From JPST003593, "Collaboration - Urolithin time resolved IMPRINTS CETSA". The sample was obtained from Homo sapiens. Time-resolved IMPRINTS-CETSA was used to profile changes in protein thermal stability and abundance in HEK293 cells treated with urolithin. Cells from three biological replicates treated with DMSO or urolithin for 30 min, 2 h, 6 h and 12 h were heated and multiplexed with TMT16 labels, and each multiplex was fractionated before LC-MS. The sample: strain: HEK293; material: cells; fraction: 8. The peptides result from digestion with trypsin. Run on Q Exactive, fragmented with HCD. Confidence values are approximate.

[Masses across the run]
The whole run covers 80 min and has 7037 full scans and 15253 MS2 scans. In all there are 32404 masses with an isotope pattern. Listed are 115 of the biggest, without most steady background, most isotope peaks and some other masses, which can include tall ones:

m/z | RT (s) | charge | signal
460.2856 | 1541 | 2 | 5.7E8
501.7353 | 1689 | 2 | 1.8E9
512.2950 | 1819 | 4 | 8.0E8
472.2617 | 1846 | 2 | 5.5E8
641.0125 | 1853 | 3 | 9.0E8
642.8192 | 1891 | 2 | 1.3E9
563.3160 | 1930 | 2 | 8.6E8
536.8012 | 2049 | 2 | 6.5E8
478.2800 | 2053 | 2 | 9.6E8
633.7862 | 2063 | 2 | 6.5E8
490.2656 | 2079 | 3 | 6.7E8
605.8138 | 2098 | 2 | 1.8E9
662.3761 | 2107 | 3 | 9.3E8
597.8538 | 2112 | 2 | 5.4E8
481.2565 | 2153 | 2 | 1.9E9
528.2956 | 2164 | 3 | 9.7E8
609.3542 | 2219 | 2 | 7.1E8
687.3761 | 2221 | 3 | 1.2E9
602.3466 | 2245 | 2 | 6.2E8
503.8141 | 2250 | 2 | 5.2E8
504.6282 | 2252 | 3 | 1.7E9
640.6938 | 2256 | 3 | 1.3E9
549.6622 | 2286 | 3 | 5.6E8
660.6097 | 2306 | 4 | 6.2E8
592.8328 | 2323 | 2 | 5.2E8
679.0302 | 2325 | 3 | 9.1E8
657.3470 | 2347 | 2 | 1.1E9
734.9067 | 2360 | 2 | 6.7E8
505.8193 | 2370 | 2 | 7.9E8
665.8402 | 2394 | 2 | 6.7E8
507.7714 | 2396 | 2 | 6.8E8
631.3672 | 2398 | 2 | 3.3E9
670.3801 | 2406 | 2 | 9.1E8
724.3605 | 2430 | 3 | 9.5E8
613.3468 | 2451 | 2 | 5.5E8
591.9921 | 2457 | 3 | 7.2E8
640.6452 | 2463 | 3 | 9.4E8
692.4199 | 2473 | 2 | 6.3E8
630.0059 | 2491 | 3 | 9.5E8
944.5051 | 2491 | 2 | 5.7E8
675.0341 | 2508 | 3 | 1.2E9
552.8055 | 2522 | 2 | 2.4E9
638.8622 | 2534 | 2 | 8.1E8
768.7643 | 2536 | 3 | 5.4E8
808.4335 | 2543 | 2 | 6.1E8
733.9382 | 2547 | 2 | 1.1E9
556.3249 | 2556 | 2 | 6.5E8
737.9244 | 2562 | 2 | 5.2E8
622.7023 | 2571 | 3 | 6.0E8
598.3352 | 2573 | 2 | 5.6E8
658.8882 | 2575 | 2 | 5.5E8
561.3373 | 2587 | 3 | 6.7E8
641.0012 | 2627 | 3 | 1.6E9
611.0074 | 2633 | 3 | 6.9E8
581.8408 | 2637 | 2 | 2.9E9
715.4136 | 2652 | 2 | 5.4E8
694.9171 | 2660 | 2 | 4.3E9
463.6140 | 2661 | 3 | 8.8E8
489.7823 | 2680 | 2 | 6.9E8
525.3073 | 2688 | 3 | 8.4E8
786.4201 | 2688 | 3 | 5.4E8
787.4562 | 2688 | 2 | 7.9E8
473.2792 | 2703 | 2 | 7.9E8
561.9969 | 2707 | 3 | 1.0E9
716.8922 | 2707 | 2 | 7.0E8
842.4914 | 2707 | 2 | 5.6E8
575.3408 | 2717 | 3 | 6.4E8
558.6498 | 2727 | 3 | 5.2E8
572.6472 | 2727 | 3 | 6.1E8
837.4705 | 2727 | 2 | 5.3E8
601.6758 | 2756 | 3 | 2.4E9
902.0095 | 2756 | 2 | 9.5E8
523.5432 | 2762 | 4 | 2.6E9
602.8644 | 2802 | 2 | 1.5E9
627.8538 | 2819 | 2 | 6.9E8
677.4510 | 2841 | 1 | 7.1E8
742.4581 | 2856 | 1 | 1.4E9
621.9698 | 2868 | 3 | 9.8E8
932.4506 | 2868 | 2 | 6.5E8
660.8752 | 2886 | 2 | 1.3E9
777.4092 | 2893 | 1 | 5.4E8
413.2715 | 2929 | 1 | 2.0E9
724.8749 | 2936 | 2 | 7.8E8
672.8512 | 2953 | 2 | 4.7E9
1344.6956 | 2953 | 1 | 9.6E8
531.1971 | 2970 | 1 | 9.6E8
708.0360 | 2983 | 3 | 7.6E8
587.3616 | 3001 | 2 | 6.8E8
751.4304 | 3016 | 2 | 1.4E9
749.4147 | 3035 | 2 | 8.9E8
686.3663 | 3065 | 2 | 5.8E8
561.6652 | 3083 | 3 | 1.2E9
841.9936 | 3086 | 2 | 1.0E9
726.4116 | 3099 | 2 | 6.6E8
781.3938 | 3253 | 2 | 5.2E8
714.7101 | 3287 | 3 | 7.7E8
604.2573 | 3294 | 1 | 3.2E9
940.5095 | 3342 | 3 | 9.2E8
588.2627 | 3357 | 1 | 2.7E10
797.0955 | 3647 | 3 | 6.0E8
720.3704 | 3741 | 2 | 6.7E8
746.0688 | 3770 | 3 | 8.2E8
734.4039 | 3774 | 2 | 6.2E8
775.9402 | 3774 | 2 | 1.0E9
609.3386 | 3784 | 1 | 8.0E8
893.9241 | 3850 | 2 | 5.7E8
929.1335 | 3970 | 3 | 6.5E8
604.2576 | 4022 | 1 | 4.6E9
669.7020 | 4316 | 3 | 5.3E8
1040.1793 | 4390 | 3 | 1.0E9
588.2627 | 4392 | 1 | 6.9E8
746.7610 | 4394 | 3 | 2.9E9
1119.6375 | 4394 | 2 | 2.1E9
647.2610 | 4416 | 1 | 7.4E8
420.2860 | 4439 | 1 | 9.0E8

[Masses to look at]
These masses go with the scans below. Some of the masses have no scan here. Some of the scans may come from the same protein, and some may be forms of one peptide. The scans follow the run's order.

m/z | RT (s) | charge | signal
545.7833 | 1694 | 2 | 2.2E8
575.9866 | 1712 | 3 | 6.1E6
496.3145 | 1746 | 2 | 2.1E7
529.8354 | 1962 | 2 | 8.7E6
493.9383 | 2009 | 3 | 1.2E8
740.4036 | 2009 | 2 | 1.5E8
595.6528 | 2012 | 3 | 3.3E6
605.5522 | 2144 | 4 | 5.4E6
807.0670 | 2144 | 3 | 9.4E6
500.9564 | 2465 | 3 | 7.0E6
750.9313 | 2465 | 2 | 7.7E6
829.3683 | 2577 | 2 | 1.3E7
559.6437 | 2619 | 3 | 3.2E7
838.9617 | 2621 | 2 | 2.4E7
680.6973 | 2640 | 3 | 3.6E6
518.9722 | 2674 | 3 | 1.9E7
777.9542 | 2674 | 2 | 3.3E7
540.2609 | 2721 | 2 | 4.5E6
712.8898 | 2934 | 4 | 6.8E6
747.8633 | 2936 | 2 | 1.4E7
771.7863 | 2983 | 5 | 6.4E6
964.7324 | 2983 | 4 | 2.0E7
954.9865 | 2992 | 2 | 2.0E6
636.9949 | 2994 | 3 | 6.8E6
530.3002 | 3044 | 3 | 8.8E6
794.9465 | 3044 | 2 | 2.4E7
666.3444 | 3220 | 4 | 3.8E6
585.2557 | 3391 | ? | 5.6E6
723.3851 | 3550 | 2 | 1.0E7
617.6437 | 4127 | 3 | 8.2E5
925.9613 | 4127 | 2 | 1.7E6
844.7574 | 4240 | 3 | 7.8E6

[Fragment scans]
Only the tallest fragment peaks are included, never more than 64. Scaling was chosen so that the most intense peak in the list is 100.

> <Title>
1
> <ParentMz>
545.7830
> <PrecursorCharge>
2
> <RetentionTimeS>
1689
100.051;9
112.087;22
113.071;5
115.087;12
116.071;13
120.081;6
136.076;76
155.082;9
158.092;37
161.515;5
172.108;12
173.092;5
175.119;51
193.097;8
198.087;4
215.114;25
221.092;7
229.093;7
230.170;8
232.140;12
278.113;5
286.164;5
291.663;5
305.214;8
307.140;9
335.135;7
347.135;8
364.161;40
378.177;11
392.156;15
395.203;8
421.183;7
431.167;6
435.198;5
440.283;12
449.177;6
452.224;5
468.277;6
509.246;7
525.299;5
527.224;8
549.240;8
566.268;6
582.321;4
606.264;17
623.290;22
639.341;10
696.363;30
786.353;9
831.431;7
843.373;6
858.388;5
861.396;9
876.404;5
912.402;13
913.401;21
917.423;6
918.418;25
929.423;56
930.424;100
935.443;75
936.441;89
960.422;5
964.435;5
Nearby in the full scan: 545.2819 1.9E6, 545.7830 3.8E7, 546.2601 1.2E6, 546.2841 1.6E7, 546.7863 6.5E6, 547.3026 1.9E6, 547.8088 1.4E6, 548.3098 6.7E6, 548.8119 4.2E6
Ranked matches:
* (+304.21)-YGGGGYGR: 0.99
From: Serine/arginine-rich splicing factor 2 (SRSF2, Q01130)
Fragment ions: {"y1": 175.12, "y2": 232.14, "y3": 395.20, "y4": 452.22, "y5": 509.25, "y6": 566.27, "y7": 623.29, "b1": 468.28, "b2": 525.30, "b3": 582.32, "b4": 639.34, "b5": 696.36, "y1-NH3": 158.09, "y2-NH3": 215.11, "y3-NH3": 378.18, "y4-NH3": 435.20, "y6-NH3": 549.24, "y7-NH3": 606.26, "a1": 440.28, "internal GGGG": 229.09, "internal GGY": 278.11, "internal GGGY": 335.14, "immonium R-NH3": 112.09, "immonium Y": 136.08, "whole tag": 305.21}

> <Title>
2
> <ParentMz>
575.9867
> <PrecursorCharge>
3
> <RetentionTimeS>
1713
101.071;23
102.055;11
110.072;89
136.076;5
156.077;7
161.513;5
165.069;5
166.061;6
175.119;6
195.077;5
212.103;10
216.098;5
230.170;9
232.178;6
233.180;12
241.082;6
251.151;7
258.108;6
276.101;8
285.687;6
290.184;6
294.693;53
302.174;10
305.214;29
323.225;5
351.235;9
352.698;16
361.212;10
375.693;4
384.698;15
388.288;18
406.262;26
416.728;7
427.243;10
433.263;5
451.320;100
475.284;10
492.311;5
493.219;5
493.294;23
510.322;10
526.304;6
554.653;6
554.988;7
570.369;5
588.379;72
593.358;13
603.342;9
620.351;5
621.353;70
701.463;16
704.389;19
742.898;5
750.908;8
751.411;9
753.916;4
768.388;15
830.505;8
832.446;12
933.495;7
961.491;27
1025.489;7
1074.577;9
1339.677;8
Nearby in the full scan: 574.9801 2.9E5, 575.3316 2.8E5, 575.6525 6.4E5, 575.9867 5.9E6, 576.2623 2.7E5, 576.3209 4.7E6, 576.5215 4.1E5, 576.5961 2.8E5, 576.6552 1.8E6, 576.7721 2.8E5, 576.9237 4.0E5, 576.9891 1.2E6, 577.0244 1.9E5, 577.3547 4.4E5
Ranked matches:
* (+304.21)-TSQM(+15.99)QELHK(+304.21): 0.99
From: U4/U6 small nuclear ribonucleoprotein Prp4 (PRPF4, O43172)
Fragment ions: {"y1": 451.32, "y2": 588.38, "y2(2+)": 294.69, "y3": 701.46, "y3(2+)": 351.24, "y4": 830.51, "b1": 406.26, "b2": 493.29, "b3": 621.35, "b4": 768.39, "b6": 1025.49, "y2-H2O": 570.37, "b2-H2O": 475.28, "b3-H2O": 603.34, "b4-CH4SO": 704.39, "b5-CH4SO": 832.45, "b6-CH4SO": 961.49, "b7-CH4SO": 1074.58, "a3": 593.36, "precursor-CH4SO(3+)": 554.65, "internal SQ": 216.10, "internal LH": 251.15, "internal QE": 258.11, "internal QM(+15.99)": 276.10, "immonium Q": 101.07, "immonium E": 102.06, "immonium H": 110.07, "whole tag": 305.21, "precursor-CH4SO(3+) isotope": 554.99}

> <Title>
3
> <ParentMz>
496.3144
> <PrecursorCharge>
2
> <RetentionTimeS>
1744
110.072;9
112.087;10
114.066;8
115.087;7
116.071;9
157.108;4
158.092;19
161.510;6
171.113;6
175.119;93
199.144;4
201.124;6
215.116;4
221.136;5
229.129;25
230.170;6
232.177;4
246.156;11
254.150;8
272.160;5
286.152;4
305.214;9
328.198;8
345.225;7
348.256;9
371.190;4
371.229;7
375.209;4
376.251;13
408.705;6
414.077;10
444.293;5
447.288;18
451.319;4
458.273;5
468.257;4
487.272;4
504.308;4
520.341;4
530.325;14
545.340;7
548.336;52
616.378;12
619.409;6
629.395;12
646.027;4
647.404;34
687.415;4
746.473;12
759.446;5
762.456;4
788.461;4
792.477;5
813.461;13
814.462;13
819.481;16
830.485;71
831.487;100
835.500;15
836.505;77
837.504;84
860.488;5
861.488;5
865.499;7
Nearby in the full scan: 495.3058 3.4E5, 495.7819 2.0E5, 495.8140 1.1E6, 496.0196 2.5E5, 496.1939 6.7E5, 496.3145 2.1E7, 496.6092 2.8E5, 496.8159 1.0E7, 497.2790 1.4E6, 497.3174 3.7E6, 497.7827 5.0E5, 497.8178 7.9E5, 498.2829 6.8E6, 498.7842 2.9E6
Ranked matches:
* (+304.21)-AATVVAR: 0.99
From: cAMP-dependent protein kinase type I-alpha regulatory subunit (PRKAR1A, P10644) (or a close relative)
Fragment ions: {"y1": 175.12, "y2": 246.16, "y3": 345.23, "y4": 444.29, "y5": 545.34, "y6": 616.38, "b1": 376.25, "b2": 447.29, "b3": 548.34, "b4": 647.40, "b5": 746.47, "y1-H2O": 157.11, "y1-NH3": 158.09, "y2-NH3": 229.13, "y3-NH3": 328.20, "b3-H2O": 530.33, "b4-H2O": 629.40, "a1": 348.26, "a3": 520.34, "a4": 619.41, "internal ATV-H2O": 254.15, "internal ATV": 272.16, "internal ATVV": 371.23, "immonium R-NH3": 112.09, "whole tag": 305.21}

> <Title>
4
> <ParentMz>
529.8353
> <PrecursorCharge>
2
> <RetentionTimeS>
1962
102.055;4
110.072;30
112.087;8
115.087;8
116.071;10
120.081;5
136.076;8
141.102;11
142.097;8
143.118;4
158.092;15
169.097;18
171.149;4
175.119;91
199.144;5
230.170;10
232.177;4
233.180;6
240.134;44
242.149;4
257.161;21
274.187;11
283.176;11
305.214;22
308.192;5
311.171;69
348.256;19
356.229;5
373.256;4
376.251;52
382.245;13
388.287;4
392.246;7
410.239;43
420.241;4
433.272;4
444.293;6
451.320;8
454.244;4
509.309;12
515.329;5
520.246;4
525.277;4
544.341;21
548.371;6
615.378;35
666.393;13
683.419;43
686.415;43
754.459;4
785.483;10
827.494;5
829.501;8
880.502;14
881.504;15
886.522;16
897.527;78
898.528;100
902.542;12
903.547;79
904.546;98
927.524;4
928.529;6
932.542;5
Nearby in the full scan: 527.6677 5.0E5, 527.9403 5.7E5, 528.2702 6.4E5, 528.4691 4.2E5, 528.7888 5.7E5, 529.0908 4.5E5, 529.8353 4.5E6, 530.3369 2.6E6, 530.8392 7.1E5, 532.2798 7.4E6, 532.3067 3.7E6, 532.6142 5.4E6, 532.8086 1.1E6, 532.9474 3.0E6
Ranked matches:
* (+304.21)-APAAAVVR: 0.99
From: ATP-dependent RNA helicase DHX29 (DHX29, Q7Z478)
Fragment ions: {"y1": 175.12, "y2": 274.19, "y3": 373.26, "y4": 444.29, "y5": 515.33, "y7": 683.42, "b1": 376.25, "b3": 544.34, "b4": 615.38, "b5": 686.42, "b6": 785.48, "y1-NH3": 158.09, "y2-NH3": 257.16, "y3-NH3": 356.23, "y7-NH3": 666.39, "a1": 348.26, "internal PAA": 240.13, "internal AAV": 242.15, "internal PAAA": 311.17, "internal PAAAV": 410.24, "internal PAAAVV": 509.31, "immonium R-NH3": 112.09, "whole tag": 305.21}

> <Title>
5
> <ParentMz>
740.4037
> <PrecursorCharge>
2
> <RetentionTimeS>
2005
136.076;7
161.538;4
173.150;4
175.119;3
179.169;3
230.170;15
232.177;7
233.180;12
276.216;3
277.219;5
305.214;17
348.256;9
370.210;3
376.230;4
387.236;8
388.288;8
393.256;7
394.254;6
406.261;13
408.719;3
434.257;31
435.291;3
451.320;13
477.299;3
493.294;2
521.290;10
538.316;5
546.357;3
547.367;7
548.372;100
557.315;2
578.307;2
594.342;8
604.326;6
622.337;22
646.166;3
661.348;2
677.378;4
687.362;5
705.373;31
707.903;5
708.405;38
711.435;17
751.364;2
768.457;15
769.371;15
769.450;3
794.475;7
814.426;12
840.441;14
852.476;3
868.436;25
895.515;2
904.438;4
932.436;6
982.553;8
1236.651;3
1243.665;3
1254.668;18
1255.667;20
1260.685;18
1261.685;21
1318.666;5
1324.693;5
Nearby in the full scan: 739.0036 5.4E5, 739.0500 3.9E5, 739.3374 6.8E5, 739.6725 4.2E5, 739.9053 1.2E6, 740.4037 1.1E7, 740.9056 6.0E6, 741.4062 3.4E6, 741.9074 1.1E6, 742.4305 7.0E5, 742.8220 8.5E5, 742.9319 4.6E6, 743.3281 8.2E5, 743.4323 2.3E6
Ranked matches:
* (+304.21)-ESTM(+15.99)YPK(+304.21): 0.99
From: Protein RCC2 (RCC2, Q9P258)
Fragment ions: {"y1": 451.32, "y2": 548.37, "y3": 711.44, "b1": 434.26, "b2": 521.29, "b3": 622.34, "b4": 769.37, "b5": 932.44, "y4-CH4SO": 794.48, "y5-CH4SO": 895.52, "y6-CH4SO": 982.55, "b3-H2O": 604.33, "b4-CH4SO": 705.37, "b4-H2O": 751.36, "b5-CH4SO": 868.44, "a1": 406.26, "a2": 493.29, "a3": 594.34, "a5": 904.44, "precursor-CH4SO(2+)": 708.41, "immonium Y": 136.08, "whole tag": 305.21}

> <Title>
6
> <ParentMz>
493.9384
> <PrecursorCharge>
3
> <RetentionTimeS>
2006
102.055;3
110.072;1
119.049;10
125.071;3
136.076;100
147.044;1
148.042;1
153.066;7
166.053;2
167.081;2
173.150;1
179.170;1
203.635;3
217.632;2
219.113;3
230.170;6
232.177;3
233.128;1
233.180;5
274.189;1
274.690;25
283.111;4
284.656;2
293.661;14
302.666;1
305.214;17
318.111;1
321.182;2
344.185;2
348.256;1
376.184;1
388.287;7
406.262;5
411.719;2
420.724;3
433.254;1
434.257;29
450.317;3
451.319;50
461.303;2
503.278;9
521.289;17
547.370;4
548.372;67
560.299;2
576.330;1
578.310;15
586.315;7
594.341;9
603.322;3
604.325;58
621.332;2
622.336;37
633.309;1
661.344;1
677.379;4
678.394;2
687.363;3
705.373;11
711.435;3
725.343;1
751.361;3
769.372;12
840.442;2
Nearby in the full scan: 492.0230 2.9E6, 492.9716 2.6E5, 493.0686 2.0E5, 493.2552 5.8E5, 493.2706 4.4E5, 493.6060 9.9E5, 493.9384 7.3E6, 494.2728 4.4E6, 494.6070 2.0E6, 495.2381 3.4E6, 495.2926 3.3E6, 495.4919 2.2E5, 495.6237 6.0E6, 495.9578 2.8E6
Same neutral mass as scan 5, at another charge and at about the same time. The peaks in common include scan 5's b1, b2, b3, b4, y1, y2 and y3.
Ranked matches:
* (+304.21)-ESTM(+15.99)YPK(+304.21): 0.99
From: Protein RCC2 (RCC2, Q9P258)
Fragment ions: {"y1": 451.32, "y2": 548.37, "y2(2+)": 274.69, "y3": 711.44, "b1": 434.26, "b2": 521.29, "b3": 622.34, "b4": 769.37, "b2-H2O": 503.28, "b3-H2O": 604.33, "b4-CH4SO": 705.37, "b4-H2O": 751.36, "a1": 406.26, "a3": 594.34, "immonium E": 102.06, "immonium Y": 136.08, "whole tag": 305.21}

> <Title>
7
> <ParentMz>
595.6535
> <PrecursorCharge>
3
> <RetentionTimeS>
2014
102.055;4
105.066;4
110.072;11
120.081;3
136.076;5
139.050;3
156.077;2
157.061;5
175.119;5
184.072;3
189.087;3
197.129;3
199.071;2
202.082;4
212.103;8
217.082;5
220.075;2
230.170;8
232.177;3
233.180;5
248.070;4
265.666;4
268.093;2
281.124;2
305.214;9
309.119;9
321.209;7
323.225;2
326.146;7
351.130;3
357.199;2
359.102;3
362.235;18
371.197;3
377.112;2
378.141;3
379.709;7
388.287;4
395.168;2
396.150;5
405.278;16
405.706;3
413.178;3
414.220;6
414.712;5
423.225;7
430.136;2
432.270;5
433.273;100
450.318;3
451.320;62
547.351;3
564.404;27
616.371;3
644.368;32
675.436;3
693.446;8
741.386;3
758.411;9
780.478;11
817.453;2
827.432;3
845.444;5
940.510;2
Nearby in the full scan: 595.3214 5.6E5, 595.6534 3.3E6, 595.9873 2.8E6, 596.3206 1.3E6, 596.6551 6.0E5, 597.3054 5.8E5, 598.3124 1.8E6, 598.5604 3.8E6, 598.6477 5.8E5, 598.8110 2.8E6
Ranked matches:
* (+304.21)-GAPNNSC(+57.02)SEIK(+304.21): 0.99
From: Ubiquitin-protein ligase E3A (UBE3A, Q05086)
Fragment ions: {"y1": 451.32, "y2": 564.40, "y3": 693.45, "y4": 780.48, "y5": 940.51, "b1": 362.24, "b2": 433.27, "b4": 644.37, "b5": 758.41, "b6": 845.44, "y3-H2O": 675.44, "b5-NH3": 741.39, "b6-H2O": 827.43, "a2": 405.28, "a4": 616.37, "a6": 817.45, "internal NS-H2O": 184.07, "internal SE-CO": 189.09, "internal SE-H2O": 199.07, "internal NS": 202.08, "internal PN": 212.10, "internal SE": 217.08, "internal SC(+57.02)-CO": 220.08, "internal SC(+57.02)": 248.07, "internal PNN": 326.15, "internal C(+57.02)SE-H2O": 359.10, "internal C(+57.02)SE": 377.11, "internal PNNS": 413.18, "immonium E": 102.06, "whole tag": 305.21}

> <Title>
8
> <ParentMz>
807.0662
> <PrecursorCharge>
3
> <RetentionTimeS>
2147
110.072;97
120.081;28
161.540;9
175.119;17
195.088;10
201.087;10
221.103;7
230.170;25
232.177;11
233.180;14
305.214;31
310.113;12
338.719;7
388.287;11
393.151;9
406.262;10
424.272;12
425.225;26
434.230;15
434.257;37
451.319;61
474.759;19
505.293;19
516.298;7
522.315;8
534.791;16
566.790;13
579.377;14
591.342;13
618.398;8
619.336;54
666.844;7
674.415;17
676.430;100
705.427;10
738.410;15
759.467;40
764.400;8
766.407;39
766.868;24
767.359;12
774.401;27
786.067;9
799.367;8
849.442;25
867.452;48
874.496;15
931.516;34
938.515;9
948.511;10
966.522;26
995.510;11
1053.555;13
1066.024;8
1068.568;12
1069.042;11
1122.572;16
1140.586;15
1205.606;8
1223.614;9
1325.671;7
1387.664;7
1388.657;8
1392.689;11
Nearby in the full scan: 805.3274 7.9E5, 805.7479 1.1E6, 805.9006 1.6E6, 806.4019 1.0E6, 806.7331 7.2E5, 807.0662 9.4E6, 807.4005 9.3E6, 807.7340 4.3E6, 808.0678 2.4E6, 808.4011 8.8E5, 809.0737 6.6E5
Ranked matches:
* (+304.21)-EANFTVSSM(+15.99)HGDM(+15.99)PQK(+304.21): 0.99
From: Eukaryotic initiation factor 4A-III (EIF4A3, P38919)
Fragment ions: {"y1": 451.32, "y2": 579.38, "y3": 676.43, "y3(2+)": 338.72, "y6": 995.51, "y7(2+)": 566.79, "b1": 434.26, "b2": 505.29, "b3": 619.34, "b4": 766.41, "b5": 867.45, "b6": 966.52, "b7": 1053.56, "b8": 1140.59, "y4-CH4SO": 759.47, "y5-CH4SO": 874.50, "y6-CH4SO": 931.52, "y7-CH4SO": 1068.57, "y7-CH4SO(2+)": 534.79, "b5-H2O": 849.44, "b6-H2O": 948.51, "b8-H2O": 1122.57, "b9-CH4SO": 1223.61, "a1": 406.26, "a3": 591.34, "a4": 738.41, "internal HG": 195.09, "internal HGD": 310.11, "immonium H": 110.07, "immonium F": 120.08, "whole tag": 305.21}

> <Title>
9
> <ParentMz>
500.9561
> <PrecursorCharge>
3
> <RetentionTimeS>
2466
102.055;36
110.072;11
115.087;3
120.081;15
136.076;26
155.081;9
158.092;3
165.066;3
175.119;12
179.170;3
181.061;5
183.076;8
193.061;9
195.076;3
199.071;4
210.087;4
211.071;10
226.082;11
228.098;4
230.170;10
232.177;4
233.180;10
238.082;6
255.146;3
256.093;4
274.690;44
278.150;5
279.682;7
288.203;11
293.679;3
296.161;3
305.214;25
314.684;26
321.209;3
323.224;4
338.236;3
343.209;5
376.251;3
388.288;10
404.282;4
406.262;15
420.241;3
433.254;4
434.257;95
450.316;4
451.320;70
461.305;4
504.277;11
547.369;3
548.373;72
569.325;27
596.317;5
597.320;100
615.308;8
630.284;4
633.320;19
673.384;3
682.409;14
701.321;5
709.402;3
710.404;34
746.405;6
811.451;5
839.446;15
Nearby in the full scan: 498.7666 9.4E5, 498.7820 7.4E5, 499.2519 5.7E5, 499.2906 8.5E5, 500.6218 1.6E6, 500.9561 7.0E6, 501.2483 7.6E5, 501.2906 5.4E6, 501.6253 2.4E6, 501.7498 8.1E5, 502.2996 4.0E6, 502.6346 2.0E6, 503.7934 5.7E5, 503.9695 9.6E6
Ranked matches:
* (+304.21)-EYLENPK(+304.21): 0.98
From: Cytochrome c (CYCS, P99999)
Fragment ions: {"y1": 451.32, "y2": 548.37, "y2(2+)": 274.69, "b1": 434.26, "b2": 597.32, "b3": 710.40, "b4": 839.45, "a1": 406.26, "a2": 569.33, "a3": 682.41, "a4": 811.45, "immonium E": 102.06, "immonium Y": 136.08, "whole tag": 305.21}

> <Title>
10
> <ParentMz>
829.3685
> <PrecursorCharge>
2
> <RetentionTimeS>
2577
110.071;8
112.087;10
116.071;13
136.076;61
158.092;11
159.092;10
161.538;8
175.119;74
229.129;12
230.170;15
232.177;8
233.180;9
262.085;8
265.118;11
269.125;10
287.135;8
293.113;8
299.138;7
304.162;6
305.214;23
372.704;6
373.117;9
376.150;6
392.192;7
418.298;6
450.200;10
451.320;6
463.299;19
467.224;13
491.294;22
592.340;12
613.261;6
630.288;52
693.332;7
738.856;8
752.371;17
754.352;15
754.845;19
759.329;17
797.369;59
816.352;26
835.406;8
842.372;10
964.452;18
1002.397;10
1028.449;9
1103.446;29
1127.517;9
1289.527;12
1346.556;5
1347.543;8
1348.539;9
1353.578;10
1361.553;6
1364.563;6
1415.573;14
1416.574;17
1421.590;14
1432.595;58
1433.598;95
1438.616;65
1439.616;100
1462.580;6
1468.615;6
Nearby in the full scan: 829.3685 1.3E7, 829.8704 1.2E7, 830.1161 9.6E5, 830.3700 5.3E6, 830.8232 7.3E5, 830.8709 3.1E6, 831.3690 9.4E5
Ranked matches:
* (+304.21)-WTC(+57.02)M(+15.99)EYYER: 0.99
From: TSC22 domain family protein 2 (TSC22D2, O75157)
Fragment ions: {"y1": 175.12, "y2": 304.16, "y3": 467.22, "y4": 630.29, "y5": 759.33, "b1": 491.29, "b2": 592.34, "b3": 752.37, "b5": 1028.45, "y1-NH3": 158.09, "y2-NH3": 287.14, "y3-NH3": 450.20, "y4-NH3": 613.26, "y6-CH4SO": 842.37, "y7-CH4SO": 1002.40, "y8-CH4SO": 1103.45, "b4-CH4SO": 835.41, "b5-CH4SO": 964.45, "b6-CH4SO": 1127.52, "a1": 463.30, "precursor-CH4SO(2+)": 797.37, "immonium R-NH3": 112.09, "immonium Y": 136.08, "immonium W": 159.09, "whole tag": 305.21}

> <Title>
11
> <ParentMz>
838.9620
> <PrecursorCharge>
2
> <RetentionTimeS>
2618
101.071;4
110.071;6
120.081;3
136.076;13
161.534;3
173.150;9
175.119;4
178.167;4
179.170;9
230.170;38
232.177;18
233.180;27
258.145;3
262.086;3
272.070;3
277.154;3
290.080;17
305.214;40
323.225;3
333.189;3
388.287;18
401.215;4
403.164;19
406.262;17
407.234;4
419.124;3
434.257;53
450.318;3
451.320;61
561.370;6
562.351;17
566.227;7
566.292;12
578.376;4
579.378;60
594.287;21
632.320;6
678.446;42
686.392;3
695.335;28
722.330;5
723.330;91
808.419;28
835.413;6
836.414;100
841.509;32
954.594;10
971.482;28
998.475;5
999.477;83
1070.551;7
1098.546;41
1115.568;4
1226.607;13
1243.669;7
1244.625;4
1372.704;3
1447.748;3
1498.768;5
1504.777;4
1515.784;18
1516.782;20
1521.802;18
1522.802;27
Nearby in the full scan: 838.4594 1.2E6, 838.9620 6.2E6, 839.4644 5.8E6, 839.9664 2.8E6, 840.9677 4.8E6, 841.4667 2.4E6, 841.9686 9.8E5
Ranked matches:
* (+304.21)-EC(+57.02)ELYVQK(+304.21): 0.99
From: cAMP-dependent protein kinase type I-alpha regulatory subunit (PRKAR1A, P10644)
Fragment ions: {"y1": 451.32, "y2": 579.38, "y3": 678.45, "y4": 841.51, "y5": 954.59, "y7": 1243.67, "b1": 434.26, "b2": 594.29, "b3": 723.33, "b4": 836.41, "b5": 999.48, "b6": 1098.55, "b7": 1226.61, "y2-H2O": 561.37, "y2-NH3": 562.35, "a1": 406.26, "a2": 566.29, "a3": 695.34, "a4": 808.42, "a5": 971.48, "a6": 1070.55, "internal C(+57.02)E-CO": 262.09, "internal C(+57.02)E-H2O": 272.07, "internal LY": 277.15, "internal C(+57.02)E": 290.08, "internal C(+57.02)EL": 403.16, "internal C(+57.02)ELY": 566.23, "immonium Q": 101.07, "immonium Y": 136.08, "whole tag": 305.21}

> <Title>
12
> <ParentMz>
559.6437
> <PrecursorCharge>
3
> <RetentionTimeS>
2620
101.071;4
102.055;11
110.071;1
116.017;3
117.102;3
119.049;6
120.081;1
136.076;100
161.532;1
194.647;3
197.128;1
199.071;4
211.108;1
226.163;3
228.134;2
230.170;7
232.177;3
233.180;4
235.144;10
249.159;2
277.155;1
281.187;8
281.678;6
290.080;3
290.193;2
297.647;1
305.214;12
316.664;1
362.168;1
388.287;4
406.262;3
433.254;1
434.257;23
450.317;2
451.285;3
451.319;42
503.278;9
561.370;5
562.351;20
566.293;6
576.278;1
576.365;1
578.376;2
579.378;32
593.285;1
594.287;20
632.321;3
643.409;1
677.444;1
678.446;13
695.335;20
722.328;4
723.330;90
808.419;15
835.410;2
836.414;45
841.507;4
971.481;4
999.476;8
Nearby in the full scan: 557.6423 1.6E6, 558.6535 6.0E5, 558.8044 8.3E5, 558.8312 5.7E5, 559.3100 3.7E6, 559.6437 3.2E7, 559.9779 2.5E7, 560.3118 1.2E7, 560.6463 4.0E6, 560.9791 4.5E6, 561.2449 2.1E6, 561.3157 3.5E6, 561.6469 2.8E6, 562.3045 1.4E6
The same neutral mass as scan 11, in a different charge state and at about the same time. Recurring here: scan 11's b2, b3, b4, b5, y1, y2, y3 and y4.
Ranked matches:
* (+304.21)-EC(+57.02)ELYVQK(+304.21): 0.99
From: cAMP-dependent protein kinase type I-alpha regulatory subunit (PRKAR1A, P10644)
Fragment ions: {"y1": 451.32, "y1(2+)": 226.16, "y2": 579.38, "y2(2+)": 290.19, "y3": 678.45, "y4": 841.51, "b1": 434.26, "b2": 594.29, "b3": 723.33, "b4": 836.41, "b5": 999.48, "y2-H2O": 561.37, "y2-NH3": 562.35, "y2-NH3(2+)": 281.68, "b2-H2O": 576.28, "a1": 406.26, "a2": 566.29, "a3": 695.34, "a4": 808.42, "a5": 971.48, "internal VQ": 228.13, "internal LY-CO": 249.16, "internal LY": 277.16, "internal C(+57.02)E": 290.08, "immonium Q": 101.07, "immonium E": 102.06, "immonium Y": 136.08, "whole tag": 305.21}

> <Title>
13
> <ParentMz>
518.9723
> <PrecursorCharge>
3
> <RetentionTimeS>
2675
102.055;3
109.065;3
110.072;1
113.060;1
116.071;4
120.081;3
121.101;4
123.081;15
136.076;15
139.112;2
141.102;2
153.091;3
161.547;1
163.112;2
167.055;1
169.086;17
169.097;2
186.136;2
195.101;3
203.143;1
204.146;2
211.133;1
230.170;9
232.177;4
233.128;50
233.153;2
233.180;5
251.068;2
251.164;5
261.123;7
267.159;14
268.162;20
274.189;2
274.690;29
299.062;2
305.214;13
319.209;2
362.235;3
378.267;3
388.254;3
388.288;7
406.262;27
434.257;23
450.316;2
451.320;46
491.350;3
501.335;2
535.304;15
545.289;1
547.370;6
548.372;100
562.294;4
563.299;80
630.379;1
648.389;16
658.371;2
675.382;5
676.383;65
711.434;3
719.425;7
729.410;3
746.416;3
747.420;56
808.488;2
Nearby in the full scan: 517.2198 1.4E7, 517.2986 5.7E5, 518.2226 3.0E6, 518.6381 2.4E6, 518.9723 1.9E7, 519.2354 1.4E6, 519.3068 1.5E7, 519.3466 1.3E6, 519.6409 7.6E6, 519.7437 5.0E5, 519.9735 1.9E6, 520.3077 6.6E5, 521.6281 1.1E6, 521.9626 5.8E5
Ranked matches:
* (+304.21)-EELAPYPK(+304.21): 0.99
From: Polyglutamine-binding protein 1 (PQBP1, O60828)
Fragment ions: {"y1": 451.32, "y2": 548.37, "y2(2+)": 274.69, "y3": 711.43, "y4": 808.49, "b1": 434.26, "b2": 563.30, "b3": 676.38, "b4": 747.42, "b2-H2O": 545.29, "b3-H2O": 658.37, "b4-H2O": 729.41, "a1": 406.26, "a2": 535.30, "a3": 648.39, "a4": 719.43, "internal AP-CO": 141.10, "internal AP": 169.10, "internal PY-CO": 233.13, "internal PY": 261.12, "immonium E": 102.06, "immonium Y": 136.08, "whole tag": 305.21}

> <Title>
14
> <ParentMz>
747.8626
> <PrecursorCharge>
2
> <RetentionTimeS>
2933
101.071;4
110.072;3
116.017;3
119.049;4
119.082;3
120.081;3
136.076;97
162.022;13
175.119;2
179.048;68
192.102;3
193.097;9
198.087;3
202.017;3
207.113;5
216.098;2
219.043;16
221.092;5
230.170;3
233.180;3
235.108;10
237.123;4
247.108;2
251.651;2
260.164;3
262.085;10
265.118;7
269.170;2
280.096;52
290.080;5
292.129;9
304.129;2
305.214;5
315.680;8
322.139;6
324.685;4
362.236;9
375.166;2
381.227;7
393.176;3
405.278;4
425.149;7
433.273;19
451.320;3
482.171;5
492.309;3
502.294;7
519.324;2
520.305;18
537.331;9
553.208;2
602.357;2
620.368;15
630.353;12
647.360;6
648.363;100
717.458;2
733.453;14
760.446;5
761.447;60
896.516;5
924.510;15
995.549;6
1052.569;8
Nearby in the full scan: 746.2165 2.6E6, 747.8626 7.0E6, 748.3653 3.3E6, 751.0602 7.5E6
Ranked matches:
* (+304.21)-GASQIYAGYTC(+57.02): 0.99
From: Protein RCC2 (RCC2, Q9P258)
Fragment ions: {"y1": 179.05, "y2": 280.10, "b1": 362.24, "b2": 433.27, "b3": 520.31, "b4": 648.36, "b5": 761.45, "b6": 924.51, "b7": 995.55, "b8": 1052.57, "y2-H2O": 262.09, "y3-H2O": 425.15, "y4-H2O": 482.17, "y5-H2O": 553.21, "b3-H2O": 502.29, "b4-H2O": 630.35, "a2": 405.28, "a3": 492.31, "a4": 620.37, "a5": 733.45, "a6": 896.52, "internal GY-CO": 193.10, "internal SQ-H2O": 198.09, "internal YA-CO": 207.11, "internal SQ": 216.10, "internal GY": 221.09, "internal YA": 235.11, "internal YT-CO": 237.12, "internal YT-H2O": 247.11, "internal YT": 265.12, "internal YAG": 292.13, "internal GYT-H2O": 304.13, "internal GYT": 322.14, "internal AGYT": 393.18, "immonium Q": 101.07, "immonium Y": 136.08, "whole tag": 305.21}

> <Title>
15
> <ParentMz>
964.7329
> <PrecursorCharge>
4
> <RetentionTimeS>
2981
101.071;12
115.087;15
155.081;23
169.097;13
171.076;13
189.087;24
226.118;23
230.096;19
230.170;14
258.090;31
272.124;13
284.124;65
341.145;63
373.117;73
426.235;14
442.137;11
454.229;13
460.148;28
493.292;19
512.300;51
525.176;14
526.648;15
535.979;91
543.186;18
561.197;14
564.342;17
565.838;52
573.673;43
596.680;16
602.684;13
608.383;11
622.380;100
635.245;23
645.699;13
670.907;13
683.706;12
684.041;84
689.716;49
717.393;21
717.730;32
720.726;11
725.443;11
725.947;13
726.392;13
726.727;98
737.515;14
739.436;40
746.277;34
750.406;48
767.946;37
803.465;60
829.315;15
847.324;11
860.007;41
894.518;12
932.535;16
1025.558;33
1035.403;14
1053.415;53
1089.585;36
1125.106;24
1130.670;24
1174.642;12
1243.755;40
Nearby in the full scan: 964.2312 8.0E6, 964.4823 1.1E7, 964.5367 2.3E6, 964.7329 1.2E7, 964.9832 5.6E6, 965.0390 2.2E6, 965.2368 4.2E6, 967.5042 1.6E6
Ranked matches:
* (+304.21)-K(+304.21)YTELPHGAISEDQAVGPADIPC(+57.02)DSTGQTST via the M+2 peak: 0.99
From: dCTP pyrophosphatase 1 (DCTPP1, Q9H773)
Fragment ions: {"y10": 1053.42, "b1": 737.52, "b4": 1130.67, "b4(2+)": 565.84, "b5": 1243.76, "b5(2+)": 622.38, "b6(2+)": 670.91, "b7(2+)": 739.44, "b7(3+)": 493.29, "b8(2+)": 767.95, "b8(3+)": 512.30, "b9(2+)": 803.47, "b9(3+)": 535.98, "b10(2+)": 860.01, "b10(3+)": 573.67, "b11(3+)": 602.68, "b12(3+)": 645.70, "b13(2+)": 1025.56, "b13(3+)": 684.04, "b14(2+)": 1089.59, "b14(3+)": 726.73, "b15(2+)": 1125.11, "b15(3+)": 750.41, "b16(2+)": 1174.64, "y2-H2O": 189.09, "y10-H2O": 1035.40, "b11-H2O(2+)": 894.52, "internal GP": 155.08, "internal PA": 169.10, "internal GPA": 226.12, "internal PC(+57.02)-CO": 230.10, "internal PC(+57.02)": 258.09, "internal PAD": 284.12, "internal GPAD": 341.15, "internal PC(+57.02)D": 373.12, "internal PC(+57.02)DS": 460.15, "internal PC(+57.02)DST": 561.20, "immonium Q": 101.07}

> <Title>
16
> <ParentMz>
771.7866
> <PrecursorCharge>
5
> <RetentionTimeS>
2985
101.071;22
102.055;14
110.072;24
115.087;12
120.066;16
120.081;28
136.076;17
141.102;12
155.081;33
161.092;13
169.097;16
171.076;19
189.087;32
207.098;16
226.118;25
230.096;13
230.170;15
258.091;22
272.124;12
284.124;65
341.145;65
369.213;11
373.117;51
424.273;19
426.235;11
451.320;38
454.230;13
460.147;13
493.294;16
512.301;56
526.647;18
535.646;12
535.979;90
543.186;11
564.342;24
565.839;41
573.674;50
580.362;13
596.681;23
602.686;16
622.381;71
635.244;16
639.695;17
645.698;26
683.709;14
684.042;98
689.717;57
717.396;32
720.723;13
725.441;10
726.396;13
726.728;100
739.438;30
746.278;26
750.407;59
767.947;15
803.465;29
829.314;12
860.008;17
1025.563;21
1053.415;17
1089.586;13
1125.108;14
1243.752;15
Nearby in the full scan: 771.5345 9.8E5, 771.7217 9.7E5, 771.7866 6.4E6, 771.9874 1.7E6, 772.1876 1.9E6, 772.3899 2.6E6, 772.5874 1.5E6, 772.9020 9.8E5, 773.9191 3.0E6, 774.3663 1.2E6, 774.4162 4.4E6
Ranked matches:
* (+304.21)-K(+304.21)YTELPHGAISEDQAVGPADIPC(+57.02)DSTGQTST via the M+1 peak: 0.90
From: dCTP pyrophosphatase 1 (DCTPP1, Q9H773)
Fragment ions: {"y1": 120.07, "y2": 207.10, "y10": 1053.42, "b4(2+)": 565.84, "b5": 1243.75, "b5(2+)": 622.38, "b7(2+)": 739.44, "b7(3+)": 493.29, "b8(2+)": 767.95, "b8(3+)": 512.30, "b9(2+)": 803.47, "b9(3+)": 535.98, "b10(2+)": 860.01, "b10(3+)": 573.67, "b11(3+)": 602.69, "b12(3+)": 645.70, "b13(2+)": 1025.56, "b13(3+)": 684.04, "b14(2+)": 1089.59, "b14(3+)": 726.73, "b15(2+)": 1125.11, "b15(3+)": 750.41, "y1-H2O": 102.06, "y2-H2O": 189.09, "internal PA-CO": 141.10, "internal GP": 155.08, "internal PA": 169.10, "internal GPA": 226.12, "internal PC(+57.02)-CO": 230.10, "internal PC(+57.02)": 258.09, "internal PAD": 284.12, "internal GPAD": 341.15, "internal PC(+57.02)D": 373.12, "internal PC(+57.02)DS": 460.15, "immonium Q": 101.07, "immonium H": 110.07, "immonium Y": 136.08}

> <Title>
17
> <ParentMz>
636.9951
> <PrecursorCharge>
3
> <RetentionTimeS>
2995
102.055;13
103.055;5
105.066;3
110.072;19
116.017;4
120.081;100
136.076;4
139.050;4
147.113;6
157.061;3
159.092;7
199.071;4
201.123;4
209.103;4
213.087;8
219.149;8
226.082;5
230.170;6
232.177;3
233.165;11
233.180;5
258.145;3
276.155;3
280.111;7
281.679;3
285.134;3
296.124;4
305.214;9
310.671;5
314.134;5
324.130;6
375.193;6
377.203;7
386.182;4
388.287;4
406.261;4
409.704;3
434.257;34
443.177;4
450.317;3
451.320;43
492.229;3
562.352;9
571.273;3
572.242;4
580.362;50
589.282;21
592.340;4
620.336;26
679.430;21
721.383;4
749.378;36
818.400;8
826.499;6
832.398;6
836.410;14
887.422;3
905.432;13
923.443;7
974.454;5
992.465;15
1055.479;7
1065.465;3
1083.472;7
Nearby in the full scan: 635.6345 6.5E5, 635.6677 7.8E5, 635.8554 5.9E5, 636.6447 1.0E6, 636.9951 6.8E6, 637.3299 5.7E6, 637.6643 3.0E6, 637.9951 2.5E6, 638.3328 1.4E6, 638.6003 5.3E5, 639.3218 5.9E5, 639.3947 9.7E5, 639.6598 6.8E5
Ranked matches:
* (+304.21)-EWESSC(+57.02)FVEK(+304.21): 0.99
From: Proteasome activator complex subunit 4 (PSME4, Q14997)
Fragment ions: {"y1": 451.32, "y2": 580.36, "y3": 679.43, "y4": 826.50, "b1": 434.26, "b2": 620.34, "b3": 749.38, "b4": 836.41, "b5": 923.44, "b6": 1083.47, "y2-H2O": 562.35, "y2-H2O(2+)": 281.68, "b4-H2O": 818.40, "b5-H2O": 905.43, "b6-H2O": 1065.47, "a1": 406.26, "a2": 592.34, "a3": 721.38, "a6": 1055.48, "immonium E": 102.06, "immonium F": 120.08, "immonium W": 159.09, "whole tag": 305.21}

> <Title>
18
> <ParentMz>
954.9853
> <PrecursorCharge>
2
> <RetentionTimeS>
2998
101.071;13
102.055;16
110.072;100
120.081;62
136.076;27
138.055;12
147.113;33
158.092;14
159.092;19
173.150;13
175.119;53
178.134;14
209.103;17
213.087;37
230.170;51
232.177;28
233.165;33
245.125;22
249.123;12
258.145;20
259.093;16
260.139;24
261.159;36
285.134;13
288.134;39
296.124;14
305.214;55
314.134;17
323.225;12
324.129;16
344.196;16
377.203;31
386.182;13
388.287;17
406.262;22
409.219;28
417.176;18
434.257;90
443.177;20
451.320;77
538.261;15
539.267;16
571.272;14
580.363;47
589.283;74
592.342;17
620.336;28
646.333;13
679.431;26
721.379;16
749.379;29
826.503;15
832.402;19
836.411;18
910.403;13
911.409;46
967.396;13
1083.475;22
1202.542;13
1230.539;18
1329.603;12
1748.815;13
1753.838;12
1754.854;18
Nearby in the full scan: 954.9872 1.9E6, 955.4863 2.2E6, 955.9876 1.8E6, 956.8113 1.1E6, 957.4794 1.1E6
The same neutral mass as scan 17, at another charge and at about the same time. The peaks in common include scan 17's b2, b3, b4, b6, y1, y2, y3 and y4.
Ranked matches:
* (+304.21)-EWESSC(+57.02)FVEK(+304.21): 0.99
From: Proteasome activator complex subunit 4 (PSME4, Q14997)
Fragment ions: {"y1": 451.32, "y2": 580.36, "y3": 679.43, "y4": 826.50, "b1": 434.26, "b2": 620.34, "b3": 749.38, "b4": 836.41, "b6": 1083.48, "b7": 1230.54, "b8": 1329.60, "a1": 406.26, "a2": 592.34, "a3": 721.38, "a7": 1202.54, "immonium E": 102.06, "immonium F": 120.08, "immonium W": 159.09, "whole tag": 305.21}

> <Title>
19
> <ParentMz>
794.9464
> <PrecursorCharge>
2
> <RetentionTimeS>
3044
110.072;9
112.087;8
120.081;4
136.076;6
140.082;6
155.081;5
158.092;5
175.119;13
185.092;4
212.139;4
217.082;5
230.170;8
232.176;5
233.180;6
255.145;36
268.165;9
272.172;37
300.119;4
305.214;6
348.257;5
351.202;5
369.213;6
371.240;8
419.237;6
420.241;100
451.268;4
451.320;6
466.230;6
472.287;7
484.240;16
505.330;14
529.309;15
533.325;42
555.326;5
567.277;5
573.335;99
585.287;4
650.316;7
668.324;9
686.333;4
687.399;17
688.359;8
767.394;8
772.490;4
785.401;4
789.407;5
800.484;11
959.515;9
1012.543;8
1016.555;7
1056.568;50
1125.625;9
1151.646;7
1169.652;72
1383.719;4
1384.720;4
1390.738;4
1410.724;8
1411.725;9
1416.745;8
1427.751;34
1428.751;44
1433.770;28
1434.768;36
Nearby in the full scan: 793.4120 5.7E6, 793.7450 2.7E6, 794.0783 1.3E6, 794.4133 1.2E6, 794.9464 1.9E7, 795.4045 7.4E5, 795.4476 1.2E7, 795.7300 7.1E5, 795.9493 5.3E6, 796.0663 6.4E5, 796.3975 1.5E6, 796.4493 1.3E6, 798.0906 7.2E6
Ranked matches:
* (+304.21)-DIPGLTDTTVPR: 0.99
From: Small ribosomal subunit protein eS6 (RPS6, P62753)
Fragment ions: {"y1": 175.12, "y2": 272.17, "y3": 371.24, "y4": 472.29, "y5": 573.34, "y6": 688.36, "y7": 789.41, "y9": 959.52, "y10": 1056.57, "y11": 1169.65, "b1": 420.24, "b2": 533.33, "b4": 687.40, "b5": 800.48, "b7": 1016.56, "y1-NH3": 158.09, "y2-NH3": 255.15, "y5-H2O": 555.33, "y11-H2O": 1151.65, "a2": 505.33, "a5": 772.49, "internal PG": 155.08, "internal TD": 217.08, "internal IPG": 268.17, "internal PGLT": 369.21, "internal PGLTD": 484.24, "internal PGLTDT": 585.29, "immonium R-NH3": 112.09, "whole tag": 305.21}

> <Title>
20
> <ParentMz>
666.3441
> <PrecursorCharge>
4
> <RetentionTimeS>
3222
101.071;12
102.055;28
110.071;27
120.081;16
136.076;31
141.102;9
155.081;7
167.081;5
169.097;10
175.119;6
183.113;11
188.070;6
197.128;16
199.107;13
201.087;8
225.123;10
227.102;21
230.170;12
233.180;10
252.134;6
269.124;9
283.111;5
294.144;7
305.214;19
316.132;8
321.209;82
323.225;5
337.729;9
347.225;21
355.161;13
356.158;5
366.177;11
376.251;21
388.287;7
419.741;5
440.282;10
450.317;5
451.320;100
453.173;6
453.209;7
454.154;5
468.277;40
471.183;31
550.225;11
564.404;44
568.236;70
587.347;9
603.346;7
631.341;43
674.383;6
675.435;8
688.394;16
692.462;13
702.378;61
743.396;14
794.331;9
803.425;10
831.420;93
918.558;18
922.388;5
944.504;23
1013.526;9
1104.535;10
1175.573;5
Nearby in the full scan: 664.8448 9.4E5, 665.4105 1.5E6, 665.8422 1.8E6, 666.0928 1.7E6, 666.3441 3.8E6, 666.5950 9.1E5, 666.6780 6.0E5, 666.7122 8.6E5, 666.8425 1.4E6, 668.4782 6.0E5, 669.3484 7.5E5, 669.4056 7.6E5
Ranked matches: no confident match

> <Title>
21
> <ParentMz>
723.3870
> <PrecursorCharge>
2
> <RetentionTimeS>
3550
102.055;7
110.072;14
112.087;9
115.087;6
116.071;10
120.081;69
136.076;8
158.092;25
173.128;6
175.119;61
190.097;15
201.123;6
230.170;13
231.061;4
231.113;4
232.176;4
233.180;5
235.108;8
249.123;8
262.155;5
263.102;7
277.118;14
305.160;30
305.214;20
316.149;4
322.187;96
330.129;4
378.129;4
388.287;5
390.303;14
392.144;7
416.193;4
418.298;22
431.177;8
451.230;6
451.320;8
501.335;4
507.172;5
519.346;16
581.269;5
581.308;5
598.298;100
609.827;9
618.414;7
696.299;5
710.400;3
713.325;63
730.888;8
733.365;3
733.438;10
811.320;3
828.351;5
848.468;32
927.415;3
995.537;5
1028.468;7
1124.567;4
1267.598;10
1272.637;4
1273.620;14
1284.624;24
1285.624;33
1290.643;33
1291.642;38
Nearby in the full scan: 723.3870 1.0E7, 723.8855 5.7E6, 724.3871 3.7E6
Ranked matches:
* (+304.21)-LTVDDFEFR: 0.90
From: Importin-11 (IPO11, Q9UI26)
Fragment ions: {"y1": 175.12, "y2": 322.19, "y3": 451.23, "y4": 598.30, "y5": 713.33, "y6": 828.35, "y7": 927.42, "y8": 1028.47, "b1": 418.30, "b2": 519.35, "b3": 618.41, "b4": 733.44, "b5": 848.47, "b6": 995.54, "y1-NH3": 158.09, "y2-NH3": 305.16, "y4-NH3": 581.27, "y5-NH3": 696.30, "y6-NH3": 811.32, "b2-H2O": 501.34, "a1": 390.30, "internal TV-CO": 173.13, "internal TV": 201.12, "internal DD": 231.06, "internal DF-CO": 235.11, "internal FE-CO": 249.12, "internal DF": 263.10, "internal FE": 277.12, "internal TVD": 316.15, "internal VDD": 330.13, "internal DDF": 378.13, "internal DFE": 392.14, "internal TVDD": 431.18, "internal DDFE": 507.17, "immonium E": 102.06, "immonium R-NH3": 112.09, "immonium F": 120.08, "whole tag": 305.21}

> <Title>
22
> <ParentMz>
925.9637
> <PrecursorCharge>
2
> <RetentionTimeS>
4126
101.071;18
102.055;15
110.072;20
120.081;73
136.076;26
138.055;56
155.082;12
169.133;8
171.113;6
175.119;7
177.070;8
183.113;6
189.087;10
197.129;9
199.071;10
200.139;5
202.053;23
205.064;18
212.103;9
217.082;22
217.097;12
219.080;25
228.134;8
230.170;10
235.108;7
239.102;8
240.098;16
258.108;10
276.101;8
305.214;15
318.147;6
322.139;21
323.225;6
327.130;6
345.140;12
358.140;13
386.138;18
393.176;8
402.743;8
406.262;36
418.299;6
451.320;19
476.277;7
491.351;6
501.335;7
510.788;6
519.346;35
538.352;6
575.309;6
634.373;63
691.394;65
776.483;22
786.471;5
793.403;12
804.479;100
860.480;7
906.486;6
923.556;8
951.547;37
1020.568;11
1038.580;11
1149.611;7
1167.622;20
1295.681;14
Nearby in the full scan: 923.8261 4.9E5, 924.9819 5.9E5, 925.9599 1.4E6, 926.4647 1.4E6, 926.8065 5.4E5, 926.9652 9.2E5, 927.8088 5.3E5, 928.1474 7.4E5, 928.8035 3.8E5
Ranked matches:
* (+304.21)-TLDGIFSEQVAM(+15.99)GY: 0.99
From: Protein RCC2 (RCC2, Q9P258)
Fragment ions: {"y2": 239.10, "y3": 386.14, "b1": 406.26, "b2": 519.35, "b3": 634.37, "b4": 691.39, "b5": 804.48, "b6": 951.55, "b7": 1038.58, "b8": 1167.62, "b9": 1295.68, "y3-CH4SO": 322.14, "y4-CH4SO": 393.18, "b2-H2O": 501.34, "b5-H2O": 786.47, "b7-H2O": 1020.57, "b8-H2O": 1149.61, "a2": 491.35, "a5": 776.48, "a6": 923.56, "internal GI": 171.11, "internal M(+15.99)G-CO": 177.07, "internal SE-CO": 189.09, "internal SE-H2O": 199.07, "internal QV-CO": 200.14, "internal M(+15.99)G": 205.06, "internal SE": 217.08, "internal FS-H2O": 217.10, "internal AM(+15.99)": 219.08, "internal QV": 228.13, "internal FS": 235.11, "internal EQ-H2O": 240.10, "internal EQ": 258.11, "internal AM(+15.99)G": 276.10, "internal VAM(+15.99)": 318.15, "internal SEQ-H2O": 327.13, "internal SEQ": 345.14, "immonium Q": 101.07, "immonium E": 102.06, "immonium F": 120.08, "immonium Y": 136.08, "whole tag": 305.21}

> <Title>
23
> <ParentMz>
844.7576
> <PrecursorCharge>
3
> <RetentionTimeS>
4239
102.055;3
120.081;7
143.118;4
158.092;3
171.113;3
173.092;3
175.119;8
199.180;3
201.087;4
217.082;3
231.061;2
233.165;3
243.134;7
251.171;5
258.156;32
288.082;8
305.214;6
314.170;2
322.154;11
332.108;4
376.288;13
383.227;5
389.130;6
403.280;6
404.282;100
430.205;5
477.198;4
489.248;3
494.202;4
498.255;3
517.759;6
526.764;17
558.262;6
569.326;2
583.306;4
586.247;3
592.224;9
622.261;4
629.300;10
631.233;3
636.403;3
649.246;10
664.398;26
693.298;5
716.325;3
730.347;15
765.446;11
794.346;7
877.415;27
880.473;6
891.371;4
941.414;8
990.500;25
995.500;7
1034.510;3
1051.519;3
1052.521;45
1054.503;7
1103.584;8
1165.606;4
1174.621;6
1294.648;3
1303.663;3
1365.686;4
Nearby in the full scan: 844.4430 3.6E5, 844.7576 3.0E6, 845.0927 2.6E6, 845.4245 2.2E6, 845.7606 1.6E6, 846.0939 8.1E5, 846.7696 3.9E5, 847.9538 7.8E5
Ranked matches:
* (+304.21)-VPYTDDGLEAIIFTAQGDM(+15.99)R: 0.99
From: Replication factor C subunit 2 (RFC2, P35250)
Fragment ions: {"y1": 175.12, "y2": 322.15, "y4": 494.20, "y5": 622.26, "y6": 693.30, "y7": 794.35, "y8": 941.41, "y9": 1054.50, "b1": 404.28, "b3": 664.40, "b4": 765.45, "b5": 880.47, "b6": 995.50, "b7": 1052.52, "b8": 1165.61, "b9": 1294.65, "b10": 1365.69, "y1-NH3": 158.09, "y2-CH4SO": 258.16, "y4-CH4SO": 430.21, "y5-CH4SO": 558.26, "y6-CH4SO": 629.30, "y7-CH4SO": 730.35, "y8-CH4SO": 877.42, "y9-CH4SO": 990.50, "y10-CH4SO": 1103.58, "y11-CH4SO": 1174.62, "y12-CH4SO": 1303.66, "b7-H2O": 1034.51, "a1": 376.29, "a3": 636.40, "internal GL-CO": 143.12, "internal GL": 171.11, "internal TA": 173.09, "internal EA": 201.09, "internal TD": 217.08, "internal DD": 231.06, "internal LE": 243.13, "internal DDG": 288.08, "internal LEA": 314.17, "internal TDD": 332.11, "internal TDDG": 389.13, "internal PYTD": 477.20, "internal PYTDD": 592.22, "internal PYTDDG": 649.25, "immonium E": 102.06, "immonium F": 120.08, "whole tag": 305.21}

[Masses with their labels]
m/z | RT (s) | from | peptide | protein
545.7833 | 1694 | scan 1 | (+304.21)-YGGGGYGR | SRSF2
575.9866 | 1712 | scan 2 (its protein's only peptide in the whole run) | (+304.21)-TSQM(+15.99)QELHK(+304.21) | PRPF4 (rests on one peptide)
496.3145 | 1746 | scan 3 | (+304.21)-AATVVAR | PRKAR1A (or a close relative)
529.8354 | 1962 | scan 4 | (+304.21)-APAAAVVR | DHX29
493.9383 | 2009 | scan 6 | (+304.21)-ESTM(+15.99)YPK(+304.21) | RCC2
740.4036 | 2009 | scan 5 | (+304.21)-ESTM(+15.99)YPK(+304.21) | RCC2
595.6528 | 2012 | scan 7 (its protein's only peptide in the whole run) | (+304.21)-GAPNNSC(+57.02)SEIK(+304.21) | UBE3A (rests on one peptide)
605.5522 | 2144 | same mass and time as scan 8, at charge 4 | (+304.21)-EANFTVSSM(+15.99)HGDM(+15.99)PQK(+304.21) | EIF4A3
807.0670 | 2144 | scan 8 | (+304.21)-EANFTVSSM(+15.99)HGDM(+15.99)PQK(+304.21) | EIF4A3
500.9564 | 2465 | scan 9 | (+304.21)-EYLENPK(+304.21) | CYCS
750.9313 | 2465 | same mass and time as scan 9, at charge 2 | (+304.21)-EYLENPK(+304.21) | CYCS
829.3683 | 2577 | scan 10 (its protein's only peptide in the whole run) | (+304.21)-WTC(+57.02)M(+15.99)EYYER | TSC22D2 (rests on one peptide)
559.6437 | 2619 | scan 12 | (+304.21)-EC(+57.02)ELYVQK(+304.21) | PRKAR1A
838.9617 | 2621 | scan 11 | (+304.21)-EC(+57.02)ELYVQK(+304.21) | PRKAR1A
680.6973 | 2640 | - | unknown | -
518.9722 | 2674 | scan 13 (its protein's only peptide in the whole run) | (+304.21)-EELAPYPK(+304.21) | PQBP1 (rests on one peptide)
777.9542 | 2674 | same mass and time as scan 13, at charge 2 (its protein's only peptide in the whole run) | (+304.21)-EELAPYPK(+304.21) | PQBP1 (rests on one peptide)
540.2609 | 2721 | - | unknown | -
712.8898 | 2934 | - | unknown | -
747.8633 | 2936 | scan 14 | (+304.21)-GASQIYAGYTC(+57.02) | RCC2
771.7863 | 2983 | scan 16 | (+304.21)-K(+304.21)YTELPHGAISEDQAVGPADIPC(+57.02)DSTGQTST via the M+1 peak | DCTPP1
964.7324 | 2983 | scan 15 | (+304.21)-K(+304.21)YTELPHGAISEDQAVGPADIPC(+57.02)DSTGQTST via the M+2 peak | DCTPP1
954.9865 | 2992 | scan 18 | (+304.21)-EWESSC(+57.02)FVEK(+304.21) | PSME4
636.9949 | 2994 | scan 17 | (+304.21)-EWESSC(+57.02)FVEK(+304.21) | PSME4
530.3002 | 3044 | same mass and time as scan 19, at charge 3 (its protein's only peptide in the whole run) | (+304.21)-DIPGLTDTTVPR | RPS6 (rests on one peptide)
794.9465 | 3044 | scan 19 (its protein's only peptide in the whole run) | (+304.21)-DIPGLTDTTVPR | RPS6 (rests on one peptide)
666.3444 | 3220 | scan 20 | unknown | -
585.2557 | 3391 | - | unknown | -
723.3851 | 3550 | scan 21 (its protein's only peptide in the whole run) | (+304.21)-LTVDDFEFR | IPO11 (rests on one peptide)
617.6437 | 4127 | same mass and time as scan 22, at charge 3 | (+304.21)-TLDGIFSEQVAM(+15.99)GY | RCC2
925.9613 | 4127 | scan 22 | (+304.21)-TLDGIFSEQVAM(+15.99)GY | RCC2
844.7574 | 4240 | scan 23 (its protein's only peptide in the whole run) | (+304.21)-VPYTDDGLEAIIFTAQGDM(+15.99)R | RFC2 (rests on one peptide)

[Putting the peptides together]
- Scans 3, 11 and 12: 2 peptides of cAMP-dependent protein kinase type I-alpha regulatory subunit (PRKAR1A, P10644). These scans cover residues 17-24 and 336-342 of its 381 residues. 1 of the peptides could also come from a close relative.
- Scans 5, 6, 14 and 22: 3 peptides of Protein RCC2 (RCC2, Q9P258). These scans cover residues 385-395, 416-422 and 480-493 of its 522 residues.